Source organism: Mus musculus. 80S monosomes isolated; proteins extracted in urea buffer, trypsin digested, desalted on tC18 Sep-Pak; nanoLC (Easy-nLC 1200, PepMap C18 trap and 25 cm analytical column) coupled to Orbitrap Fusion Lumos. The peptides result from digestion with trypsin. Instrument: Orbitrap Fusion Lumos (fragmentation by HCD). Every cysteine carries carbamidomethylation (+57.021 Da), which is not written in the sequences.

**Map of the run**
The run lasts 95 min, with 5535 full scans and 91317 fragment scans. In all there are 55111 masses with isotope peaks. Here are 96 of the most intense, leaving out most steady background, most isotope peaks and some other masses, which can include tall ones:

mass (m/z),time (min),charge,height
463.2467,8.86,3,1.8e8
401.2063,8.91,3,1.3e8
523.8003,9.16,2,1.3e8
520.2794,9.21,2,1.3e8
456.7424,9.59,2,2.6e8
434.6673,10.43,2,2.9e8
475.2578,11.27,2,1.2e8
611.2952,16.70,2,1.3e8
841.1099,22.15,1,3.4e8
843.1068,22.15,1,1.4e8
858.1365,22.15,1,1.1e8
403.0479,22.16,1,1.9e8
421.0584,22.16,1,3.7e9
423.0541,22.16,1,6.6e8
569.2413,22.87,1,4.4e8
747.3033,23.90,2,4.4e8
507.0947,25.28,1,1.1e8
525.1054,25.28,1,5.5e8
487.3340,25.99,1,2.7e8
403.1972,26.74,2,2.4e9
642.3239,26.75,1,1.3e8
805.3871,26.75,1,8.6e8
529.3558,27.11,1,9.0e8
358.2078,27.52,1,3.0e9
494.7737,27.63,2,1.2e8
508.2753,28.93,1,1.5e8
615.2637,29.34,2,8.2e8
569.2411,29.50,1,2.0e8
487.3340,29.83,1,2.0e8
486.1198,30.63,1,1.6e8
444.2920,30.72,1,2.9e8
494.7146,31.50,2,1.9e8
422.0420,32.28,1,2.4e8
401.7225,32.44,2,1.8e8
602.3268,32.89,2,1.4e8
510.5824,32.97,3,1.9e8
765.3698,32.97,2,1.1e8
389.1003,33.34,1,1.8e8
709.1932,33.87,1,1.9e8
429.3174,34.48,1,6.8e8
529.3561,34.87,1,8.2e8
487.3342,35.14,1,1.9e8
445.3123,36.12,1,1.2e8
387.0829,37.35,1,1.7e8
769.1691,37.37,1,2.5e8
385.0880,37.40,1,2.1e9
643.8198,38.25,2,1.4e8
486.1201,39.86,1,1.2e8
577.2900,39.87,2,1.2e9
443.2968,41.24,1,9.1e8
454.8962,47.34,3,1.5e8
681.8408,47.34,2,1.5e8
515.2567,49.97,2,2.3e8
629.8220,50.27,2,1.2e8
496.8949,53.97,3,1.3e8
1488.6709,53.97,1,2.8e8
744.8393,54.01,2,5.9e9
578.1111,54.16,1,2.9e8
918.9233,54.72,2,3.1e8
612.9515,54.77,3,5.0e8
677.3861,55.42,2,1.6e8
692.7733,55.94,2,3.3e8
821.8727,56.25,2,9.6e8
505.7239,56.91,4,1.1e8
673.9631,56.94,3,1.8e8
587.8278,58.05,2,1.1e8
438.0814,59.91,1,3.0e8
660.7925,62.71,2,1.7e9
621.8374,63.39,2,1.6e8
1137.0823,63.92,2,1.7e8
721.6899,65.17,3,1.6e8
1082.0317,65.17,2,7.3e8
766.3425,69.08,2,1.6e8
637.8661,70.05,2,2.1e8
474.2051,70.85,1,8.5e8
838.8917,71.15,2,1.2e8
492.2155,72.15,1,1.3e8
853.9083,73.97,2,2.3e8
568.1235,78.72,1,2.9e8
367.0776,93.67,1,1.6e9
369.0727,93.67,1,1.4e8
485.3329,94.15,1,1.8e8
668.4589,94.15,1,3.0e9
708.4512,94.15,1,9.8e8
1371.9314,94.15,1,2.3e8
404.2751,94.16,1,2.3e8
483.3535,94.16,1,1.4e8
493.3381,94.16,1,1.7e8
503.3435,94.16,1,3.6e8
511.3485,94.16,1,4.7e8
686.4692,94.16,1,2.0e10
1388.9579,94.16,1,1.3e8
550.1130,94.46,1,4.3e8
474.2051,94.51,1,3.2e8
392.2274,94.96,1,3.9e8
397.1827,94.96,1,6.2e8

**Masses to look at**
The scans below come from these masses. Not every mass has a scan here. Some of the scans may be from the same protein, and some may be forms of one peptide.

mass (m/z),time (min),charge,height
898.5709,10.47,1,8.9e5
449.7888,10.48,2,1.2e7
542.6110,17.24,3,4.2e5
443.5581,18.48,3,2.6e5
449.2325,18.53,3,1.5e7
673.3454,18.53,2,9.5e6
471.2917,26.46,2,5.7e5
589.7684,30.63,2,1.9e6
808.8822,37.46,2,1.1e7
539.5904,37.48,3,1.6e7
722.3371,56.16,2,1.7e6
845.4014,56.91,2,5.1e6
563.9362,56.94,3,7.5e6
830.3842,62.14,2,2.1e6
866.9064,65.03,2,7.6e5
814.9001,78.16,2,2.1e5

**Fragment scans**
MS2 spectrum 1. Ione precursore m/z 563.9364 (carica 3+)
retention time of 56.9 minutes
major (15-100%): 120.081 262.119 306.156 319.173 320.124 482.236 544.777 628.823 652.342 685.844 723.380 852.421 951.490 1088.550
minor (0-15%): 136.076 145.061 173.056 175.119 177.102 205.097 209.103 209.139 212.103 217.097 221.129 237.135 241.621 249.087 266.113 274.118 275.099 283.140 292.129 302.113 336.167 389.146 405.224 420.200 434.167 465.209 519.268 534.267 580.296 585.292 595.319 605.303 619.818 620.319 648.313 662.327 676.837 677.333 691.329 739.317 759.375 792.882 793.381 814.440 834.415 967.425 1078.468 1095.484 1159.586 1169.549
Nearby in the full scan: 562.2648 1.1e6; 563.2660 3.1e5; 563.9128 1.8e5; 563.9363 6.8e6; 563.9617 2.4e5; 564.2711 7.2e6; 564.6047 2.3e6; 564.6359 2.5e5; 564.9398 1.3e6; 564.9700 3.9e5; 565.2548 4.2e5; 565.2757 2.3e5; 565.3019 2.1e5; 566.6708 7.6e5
Likeliest peptide: DGFNPAHVEAGLYGSR [firm]
From: Selenium-binding protein 2 (Selenbp2, Q63836) (or a close relative)
Fragment assignments: 120.081 is imm F; 628.823 is y12^2; 852.421 is y8; 951.490 is y9; 544.777 is y10^2; 482.236 is y4; 685.844 is y13^2; 723.380 is y7; 652.342 is y6; 1088.550 is y10; 319.173 is y3; 262.119 is internal FN; 306.156 is internal PAH; 320.124 is b3; 580.296 is y11^2; 136.076 is imm Y; 677.333 is y13-NH3^2; 173.056 is b2; 145.061 is a2; 177.102 is internal GF-CO; 1095.484 is b11; 759.375 is y14^2; 212.103 is internal NP; 595.319 is y5; 405.224 is internal PAHV; 237.135 is internal HV; 534.267 is internal PAHVE; 1159.586 is y11; 620.319 is y12-H2O^2+i; 420.200 is internal NPAH; 619.818 is y12-H2O^2; 605.303 is internal PAHVEA; 209.103 is internal AH; 241.621 is y4^2; 209.139 is internal HV-CO; 676.837 is y13-H2O^2; 175.119 is y1; 434.167 is b4; 834.415 is y8-H2O; 283.140 is internal NPA; 465.209 is y4-NH3; 302.113 is b3-H2O; 967.425 is b9; 292.129 is a3; 1078.468 is b11-NH3; 205.097 is internal GF; 739.317 is b7

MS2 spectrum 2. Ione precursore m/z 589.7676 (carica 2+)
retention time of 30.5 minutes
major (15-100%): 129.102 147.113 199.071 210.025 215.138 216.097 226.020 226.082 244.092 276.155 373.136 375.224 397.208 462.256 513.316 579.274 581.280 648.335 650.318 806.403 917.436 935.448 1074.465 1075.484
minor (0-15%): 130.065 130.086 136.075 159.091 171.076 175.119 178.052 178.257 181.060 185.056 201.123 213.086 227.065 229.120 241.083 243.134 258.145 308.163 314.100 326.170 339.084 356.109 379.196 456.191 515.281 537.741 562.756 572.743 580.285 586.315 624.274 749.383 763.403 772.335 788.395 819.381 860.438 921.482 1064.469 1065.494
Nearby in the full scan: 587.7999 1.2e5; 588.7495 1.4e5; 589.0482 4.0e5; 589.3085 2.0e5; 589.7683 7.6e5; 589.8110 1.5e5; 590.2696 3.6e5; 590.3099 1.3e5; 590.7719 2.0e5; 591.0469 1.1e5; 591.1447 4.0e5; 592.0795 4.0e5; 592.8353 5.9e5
Likeliest peptide: NEEGTWSVEK [firm]
From: Selenium-binding protein 2 (Selenbp2, Q63836)
Fragment assignments: 935.448 is y8; 806.403 is y7; 216.097 is a2; 244.092 is b2; 462.256 is y4; 226.082 is b2-H2O; 648.335 is y5; 373.136 is b3; 917.436 is y8-H2O; 129.102 is y1-H2O; 276.155 is y2; 147.113 is y1; 375.224 is y3; 258.145 is y2-H2O; 749.383 is y6; 788.395 is y7-H2O; 159.091 is imm W; 227.065 is b2-NH3; 229.120 is internal VE; 201.123 is internal VE-CO; 356.109 is b3-NH3; 130.086 is y1-NH3

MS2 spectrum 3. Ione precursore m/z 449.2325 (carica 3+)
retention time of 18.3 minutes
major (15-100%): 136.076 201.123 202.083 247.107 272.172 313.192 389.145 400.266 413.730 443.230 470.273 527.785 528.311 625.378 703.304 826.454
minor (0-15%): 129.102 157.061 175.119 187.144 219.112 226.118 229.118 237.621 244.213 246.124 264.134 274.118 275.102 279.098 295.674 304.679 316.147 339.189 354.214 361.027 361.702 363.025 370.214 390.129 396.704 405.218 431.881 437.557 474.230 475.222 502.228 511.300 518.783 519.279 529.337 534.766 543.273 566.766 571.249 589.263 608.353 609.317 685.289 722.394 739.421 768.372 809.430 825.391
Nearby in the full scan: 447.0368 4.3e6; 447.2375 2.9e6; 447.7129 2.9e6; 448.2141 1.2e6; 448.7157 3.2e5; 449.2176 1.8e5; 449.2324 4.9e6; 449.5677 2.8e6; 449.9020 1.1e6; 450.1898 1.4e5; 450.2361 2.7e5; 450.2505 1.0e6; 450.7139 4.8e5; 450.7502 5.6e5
Likeliest peptide: QYDISNPQKPR [firm]
From: Selenium-binding protein 2 (Selenbp2, Q63836) (or a close relative)
Fragment assignments: 625.378 is y5; 313.192 is y5^2; 201.123 is internal IS; 413.730 is y7^2; 272.172 is y2; 826.454 is y7; 527.785 is y9^2; 136.076 is imm Y; 400.266 is y3; 443.230 is prec-H2O^3; 389.145 is b3-H2O; 703.304 is b6-H2O; 470.273 is y8^2; 202.083 is internal SN; 275.102 is b2-NH3; 226.118 is internal PQ; 502.228 is b4-H2O; 809.430 is y7-NH3; 229.118 is internal DI; 739.421 is y6; 264.134 is a2; 390.129 is b3-NH3; 370.214 is y6^2; 175.119 is y1; 589.263 is b5-H2O; 274.118 is b2-H2O; 361.702 is y6-NH3^2; 511.300 is y4-NH3; 608.353 is y5-NH3; 405.218 is y7-NH3^2; 354.214 is internal PQK; 722.394 is y6-NH3; 609.317 is y10^2; 279.098 is internal YD; 304.679 is y5-NH3^2; 518.783 is y9-H2O^2

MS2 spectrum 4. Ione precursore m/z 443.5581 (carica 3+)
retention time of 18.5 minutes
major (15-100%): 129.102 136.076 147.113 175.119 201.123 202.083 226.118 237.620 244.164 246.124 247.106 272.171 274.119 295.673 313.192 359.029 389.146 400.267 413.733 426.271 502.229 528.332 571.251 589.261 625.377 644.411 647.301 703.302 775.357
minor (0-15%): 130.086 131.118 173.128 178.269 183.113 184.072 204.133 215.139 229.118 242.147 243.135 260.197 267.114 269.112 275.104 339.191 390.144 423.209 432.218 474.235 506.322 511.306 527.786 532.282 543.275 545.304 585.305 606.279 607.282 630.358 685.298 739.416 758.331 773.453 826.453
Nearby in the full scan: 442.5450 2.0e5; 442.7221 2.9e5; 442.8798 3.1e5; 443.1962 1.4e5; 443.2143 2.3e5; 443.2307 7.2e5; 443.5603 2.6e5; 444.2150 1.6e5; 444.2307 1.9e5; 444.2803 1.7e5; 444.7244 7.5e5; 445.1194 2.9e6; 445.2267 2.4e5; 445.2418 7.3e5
Compared with scan 3, the neutral mass is about 17.02 Da lighter. Recurring here: that scan's y2, y3, y5, y5^2, y6, y7, y7^2 and y9^2.
Likeliest peptide: (pyro)-QYDISNPQKPR [firm]
From: Selenium-binding protein 2 (Selenbp2, Q63836) (or a close relative)
Fragment assignments: 313.192 is y5^2; 625.377 is y5; 272.171 is y2; 400.267 is y3; 247.106 is a2; 175.119 is y1; 136.076 is imm Y; 413.733 is y7^2; 826.453 is y7; 527.786 is y9^2; 739.416 is y6; 275.104 is b2

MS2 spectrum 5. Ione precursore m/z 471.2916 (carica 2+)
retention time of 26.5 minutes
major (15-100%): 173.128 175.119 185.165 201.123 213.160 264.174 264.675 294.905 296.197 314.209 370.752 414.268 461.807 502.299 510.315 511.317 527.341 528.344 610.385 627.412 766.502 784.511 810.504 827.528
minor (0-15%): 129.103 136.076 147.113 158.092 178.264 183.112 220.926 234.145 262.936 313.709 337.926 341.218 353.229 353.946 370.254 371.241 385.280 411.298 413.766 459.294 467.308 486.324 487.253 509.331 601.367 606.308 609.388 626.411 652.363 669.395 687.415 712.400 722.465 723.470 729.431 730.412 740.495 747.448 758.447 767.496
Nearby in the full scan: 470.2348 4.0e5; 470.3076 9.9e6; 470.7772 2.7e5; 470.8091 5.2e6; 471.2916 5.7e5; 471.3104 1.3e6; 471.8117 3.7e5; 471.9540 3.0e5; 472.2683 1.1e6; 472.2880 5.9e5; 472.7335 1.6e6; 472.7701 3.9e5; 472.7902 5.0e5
Likeliest peptide: VIQVPSK(carb)K [tentative]
From: Selenium-binding protein 2 (Selenbp2, Q63836) (or a close relative), if the peptide is right
Fragment assignments: 185.165 is a2; 502.299 is y4; 213.160 is b2; 129.103 is y1-H2O; 341.218 is b3; 729.431 is y6; 147.113 is y1; 712.400 is y6-NH3; 601.367 is y5

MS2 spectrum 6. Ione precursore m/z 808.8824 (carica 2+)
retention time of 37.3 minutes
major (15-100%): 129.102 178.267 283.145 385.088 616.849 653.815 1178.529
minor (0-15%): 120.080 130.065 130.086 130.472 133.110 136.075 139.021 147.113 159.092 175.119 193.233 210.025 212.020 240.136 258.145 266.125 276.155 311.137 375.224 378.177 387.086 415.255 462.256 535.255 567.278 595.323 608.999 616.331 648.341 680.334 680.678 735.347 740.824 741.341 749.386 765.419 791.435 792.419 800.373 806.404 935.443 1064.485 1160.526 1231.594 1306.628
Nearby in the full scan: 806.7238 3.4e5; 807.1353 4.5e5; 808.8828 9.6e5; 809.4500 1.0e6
Compared with scan 2, this peptide measures about 438.23 Da heavier. Shared peaks include that scan's y1, y2, y3, y4, y5, y6, y7 and y8.
Likeliest peptide: FYKNEEGTWSVEK [firm]
From: Selenium-binding protein 2 (Selenbp2, Q63836)
Fragment assignments: 129.102 is y1-H2O; 1178.529 is y10; 653.815 is y11^2; 283.145 is a2; 935.443 is y8; 806.404 is y7; 1306.628 is y11; 136.075 is imm Y; 800.373 is prec-NH3^2; 258.145 is y2-H2O; 147.113 is y1; 1064.485 is y9; 462.256 is y4; 735.347 is y12^2; 120.080 is imm F; 276.155 is y2; 311.137 is b2; 375.224 is y3; 159.092 is imm W; 648.341 is y5; 1160.526 is y10-H2O; 130.086 is y1-NH3; 749.386 is y6

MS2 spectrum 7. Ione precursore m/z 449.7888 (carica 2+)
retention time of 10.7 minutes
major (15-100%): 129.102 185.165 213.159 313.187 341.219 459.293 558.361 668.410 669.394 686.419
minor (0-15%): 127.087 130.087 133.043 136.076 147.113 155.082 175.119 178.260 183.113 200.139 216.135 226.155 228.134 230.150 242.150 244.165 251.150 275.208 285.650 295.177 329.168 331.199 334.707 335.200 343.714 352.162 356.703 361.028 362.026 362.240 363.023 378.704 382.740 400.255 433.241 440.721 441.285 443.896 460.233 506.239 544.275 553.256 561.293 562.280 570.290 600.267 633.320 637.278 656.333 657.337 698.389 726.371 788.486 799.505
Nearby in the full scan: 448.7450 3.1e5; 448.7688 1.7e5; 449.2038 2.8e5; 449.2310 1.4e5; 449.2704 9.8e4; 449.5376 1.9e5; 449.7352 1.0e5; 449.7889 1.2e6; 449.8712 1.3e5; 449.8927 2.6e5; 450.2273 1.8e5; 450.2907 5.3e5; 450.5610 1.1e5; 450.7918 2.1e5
Likeliest peptide: VIQVPSKK [firm]
From: Selenium-binding protein 2 (Selenbp2, Q63836) (or a close relative)
Fragment assignments: 185.165 is a2; 459.293 is y4; 686.419 is y6; 669.394 is y6-NH3; 558.361 is y5; 213.159 is b2; 129.102 is y1-H2O; 313.187 is internal PSK; 341.219 is b3; 668.410 is y6-H2O; 400.255 is y7^2; 147.113 is y1; 335.200 is y6-NH3^2; 799.505 is y7; 334.707 is y6-H2O^2; 242.150 is internal IQ; 200.139 is internal QV-CO; 441.285 is y4-H2O; 130.087 is y1-NH3; 275.208 is y2; 216.135 is internal SK; 228.134 is internal QV; 362.240 is y3; 343.714 is y6^2; 230.150 is y4^2; 295.177 is internal PSK-H2O

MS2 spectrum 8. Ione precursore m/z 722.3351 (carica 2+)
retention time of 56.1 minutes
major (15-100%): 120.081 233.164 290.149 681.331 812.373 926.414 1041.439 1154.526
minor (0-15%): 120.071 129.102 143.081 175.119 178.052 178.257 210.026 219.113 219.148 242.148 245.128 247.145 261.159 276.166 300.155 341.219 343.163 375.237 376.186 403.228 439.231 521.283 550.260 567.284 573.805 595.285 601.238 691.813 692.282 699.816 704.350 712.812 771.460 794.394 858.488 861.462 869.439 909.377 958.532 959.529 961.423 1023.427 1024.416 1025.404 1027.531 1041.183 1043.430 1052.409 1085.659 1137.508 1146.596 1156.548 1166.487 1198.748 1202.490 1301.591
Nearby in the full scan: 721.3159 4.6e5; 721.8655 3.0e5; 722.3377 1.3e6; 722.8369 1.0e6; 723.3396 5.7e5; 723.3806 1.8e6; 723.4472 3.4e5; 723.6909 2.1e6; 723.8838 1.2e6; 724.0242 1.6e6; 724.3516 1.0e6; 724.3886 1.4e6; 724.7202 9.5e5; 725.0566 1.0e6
Likeliest peptide: AAFIDNMNQYTR [firm]
From: Kynurenine--oxoglutarate transaminase 3 (Kyat3, Q71RI9)
Fragment assignments: 1041.439 is y8; 120.081 is imm F; 1154.526 is y9; 290.149 is b3; 926.414 is y7; 681.331 is y5; 233.164 is internal FI-CO; 812.373 is y6; 1024.416 is y8-NH3; 175.119 is y1; 1301.591 is y10; 276.166 is y2; 439.231 is y3; 567.284 is y4; 261.159 is internal FI; 143.081 is b2; 376.186 is internal FID; 1137.508 is y9-NH3; 375.237 is a4; 219.113 is internal AF; 343.163 is internal IDN; 403.228 is b4; 1023.427 is y8-H2O; 550.260 is y4-NH3

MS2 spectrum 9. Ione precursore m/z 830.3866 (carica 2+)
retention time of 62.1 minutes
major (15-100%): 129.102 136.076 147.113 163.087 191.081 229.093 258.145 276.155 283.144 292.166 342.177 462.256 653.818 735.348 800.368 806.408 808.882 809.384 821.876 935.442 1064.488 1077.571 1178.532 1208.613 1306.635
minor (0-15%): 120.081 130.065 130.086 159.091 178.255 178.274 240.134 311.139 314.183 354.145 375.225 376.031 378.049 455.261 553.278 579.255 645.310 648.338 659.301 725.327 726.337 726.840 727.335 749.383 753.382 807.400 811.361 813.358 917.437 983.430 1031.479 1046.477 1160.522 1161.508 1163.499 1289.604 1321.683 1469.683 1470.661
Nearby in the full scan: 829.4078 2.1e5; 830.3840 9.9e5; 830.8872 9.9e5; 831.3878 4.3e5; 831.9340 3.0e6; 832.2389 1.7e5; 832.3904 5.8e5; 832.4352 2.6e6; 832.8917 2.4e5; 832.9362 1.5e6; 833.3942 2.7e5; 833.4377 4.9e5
Against scan 6, the neutral mass is about 43.01 Da heavier. The peaks in common include that scan's y6, y7, y8, y9, y10, y11, y11^2 and y12^2. Shifted by that mass: scan 6's b2 to 354.145.
Likeliest peptide: (carb)-FYKNEEGTWSVEK [good]
From: Selenium-binding protein 2 (Selenbp2, Q63836)
Fragment assignments: 1178.532 is y10; 129.102 is y1-H2O; 653.818 is y11^2; 136.076 is imm Y; 292.166 is internal YK; 1064.488 is y9; 276.155 is y2; 462.256 is y4; 735.348 is y12^2; 806.408 is y7; 191.081 is b1; 935.442 is y8; 1306.635 is y11; 258.145 is y2-H2O; 821.876 is prec-NH3^2; 163.087 is a1; 147.113 is y1; 1160.522 is y10-H2O; 375.225 is y3; 1161.508 is y10-NH3; 648.338 is y5; 159.091 is imm W; 120.081 is imm F; 354.145 is b2; 1046.477 is y9-H2O; 130.086 is y1-NH3; 645.310 is y11-NH3^2; 579.255 is b4-NH3; 726.840 is y12-NH3^2; 1289.604 is y11-NH3; 749.383 is y6; 917.437 is y8-H2O; 726.337 is y12-H2O^2; 1469.683 is y12; 725.327 is b5

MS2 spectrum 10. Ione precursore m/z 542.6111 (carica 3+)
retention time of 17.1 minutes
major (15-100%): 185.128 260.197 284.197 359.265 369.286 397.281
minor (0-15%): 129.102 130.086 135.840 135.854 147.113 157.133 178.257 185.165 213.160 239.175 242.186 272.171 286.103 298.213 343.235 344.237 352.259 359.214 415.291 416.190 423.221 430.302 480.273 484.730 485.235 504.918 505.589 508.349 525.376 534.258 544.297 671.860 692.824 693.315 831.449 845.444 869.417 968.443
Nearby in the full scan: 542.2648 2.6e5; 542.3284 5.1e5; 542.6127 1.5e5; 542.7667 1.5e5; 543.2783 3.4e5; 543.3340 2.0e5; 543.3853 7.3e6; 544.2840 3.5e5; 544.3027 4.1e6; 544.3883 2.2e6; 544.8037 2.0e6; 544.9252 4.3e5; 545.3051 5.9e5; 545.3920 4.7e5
Likeliest peptide: IKDSTLPAYKDSCK [tentative]
From: Large ribosomal subunit protein uL3m (Mrpl3, Q99N95), if the peptide is right
Fragment assignments: 147.113 is y1; 129.102 is y1-H2O; 242.186 is b2; 968.443 is y8; 130.086 is y1-NH3; 485.235 is y8^2+i; 484.730 is y8^2; 692.824 is y12^2; 504.918 is y13^3

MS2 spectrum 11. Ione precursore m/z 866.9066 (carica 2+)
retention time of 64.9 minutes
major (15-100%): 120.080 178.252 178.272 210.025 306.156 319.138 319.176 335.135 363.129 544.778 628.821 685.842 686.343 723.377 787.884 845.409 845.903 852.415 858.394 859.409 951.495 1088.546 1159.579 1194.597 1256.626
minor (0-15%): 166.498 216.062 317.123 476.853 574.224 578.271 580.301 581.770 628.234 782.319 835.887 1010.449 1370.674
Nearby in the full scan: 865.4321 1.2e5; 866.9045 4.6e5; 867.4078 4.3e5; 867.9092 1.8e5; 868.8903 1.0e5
Against scan 1, the neutral mass is about 43.01 Da heavier. The peaks in common include scan 1's y8, y9, y10, y10^2, y11, y11^2, y12^2 and y13^2. Moved by the same mass: that scan's b2 to 216.062, b3 to 363.129, b7 to 782.319.
Likeliest peptide: (carb)-DGFNPAHVEAGLYGSR [fair]
From: Selenium-binding protein 2 (Selenbp2, Q63836) (or a close relative), if the peptide is right
Fragment assignments: 951.495 is y9; 1256.626 is y12; 628.821 is y12^2; 852.415 is y8; 1088.546 is y10; 858.394 is prec-NH3^2; 544.778 is y10^2; 787.884 is y15^2; 723.377 is y7; 363.129 is b3; 1159.579 is y11; 120.080 is imm F; 319.138 is internal GFN; 306.156 is internal PAH; 335.135 is a3; 686.343 is y13^2+i; 685.842 is y13^2; 319.176 is y3; 782.319 is b7; 1370.674 is y13; 628.234 is b6-NH3; 574.224 is b5; 216.062 is b2; 580.301 is y11^2

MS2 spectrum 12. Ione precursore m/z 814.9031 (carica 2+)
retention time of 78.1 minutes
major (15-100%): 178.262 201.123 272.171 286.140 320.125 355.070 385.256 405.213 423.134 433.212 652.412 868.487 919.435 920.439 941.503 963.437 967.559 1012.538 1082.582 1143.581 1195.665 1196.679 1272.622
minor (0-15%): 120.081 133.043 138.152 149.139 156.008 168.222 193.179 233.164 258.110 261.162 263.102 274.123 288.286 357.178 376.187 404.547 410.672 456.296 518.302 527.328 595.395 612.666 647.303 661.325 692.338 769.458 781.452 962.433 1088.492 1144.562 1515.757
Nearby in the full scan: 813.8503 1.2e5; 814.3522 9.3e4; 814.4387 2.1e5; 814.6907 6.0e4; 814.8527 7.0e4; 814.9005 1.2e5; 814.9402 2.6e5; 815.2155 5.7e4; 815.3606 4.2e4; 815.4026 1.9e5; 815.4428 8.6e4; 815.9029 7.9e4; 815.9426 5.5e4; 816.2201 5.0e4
Likeliest peptide: DLQEMAGDEIAALPR [firm]
From: Small ribosomal subunit protein uS14m (Mrps14, Q9CR88)
Fragment assignments: 272.171 is y2; 941.503 is y9; 1012.538 is y10; 1272.622 is y12; 1143.581 is y11; 385.256 is y3; 201.123 is a2; 456.296 is y4; 769.458 is y7; 527.328 is y5; 692.338 is y13-NH3^2; 357.178 is b3

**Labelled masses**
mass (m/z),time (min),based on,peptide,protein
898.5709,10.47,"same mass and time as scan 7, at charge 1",VIQVPSKK,Selenbp2 (or a close relative)
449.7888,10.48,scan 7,VIQVPSKK,Selenbp2 (or a close relative)
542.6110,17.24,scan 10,IKDSTLPAYKDSCK (uncertain),"Mrpl3, if the peptide is right"
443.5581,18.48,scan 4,(pyro)-QYDISNPQKPR,Selenbp2 (or a close relative)
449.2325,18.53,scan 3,QYDISNPQKPR,Selenbp2 (or a close relative)
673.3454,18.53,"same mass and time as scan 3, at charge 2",QYDISNPQKPR,Selenbp2 (or a close relative)
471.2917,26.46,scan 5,VIQVPSK(carb)K (only a guess),"Selenbp2 (or a close relative), if the peptide is right"
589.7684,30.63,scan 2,NEEGTWSVEK,Selenbp2
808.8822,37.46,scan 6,FYKNEEGTWSVEK,Selenbp2
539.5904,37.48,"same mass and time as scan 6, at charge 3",FYKNEEGTWSVEK,Selenbp2
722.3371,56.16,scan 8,AAFIDNMNQYTR,Kyat3
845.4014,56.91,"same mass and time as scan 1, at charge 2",DGFNPAHVEAGLYGSR,Selenbp2 (or a close relative)
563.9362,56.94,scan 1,DGFNPAHVEAGLYGSR,Selenbp2 (or a close relative)
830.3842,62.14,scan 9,(carb)-FYKNEEGTWSVEK,Selenbp2
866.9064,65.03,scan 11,(carb)-DGFNPAHVEAGLYGSR (uncertain),"Selenbp2 (or a close relative), if the peptide is right"
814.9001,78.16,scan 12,DLQEMAGDEIAALPR,Mrps14

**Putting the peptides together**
- Scans 1, 2, 3, 4, 6, 7 and 9: 5 peptides of Selenium-binding protein 2 (Selenbp2, Q63836). These scans cover residues 212-227, 277-297 and 334-344 of its 472 residues. 3 of the peptides could also come from a close relative. Scans 5 and 11 may belong here too.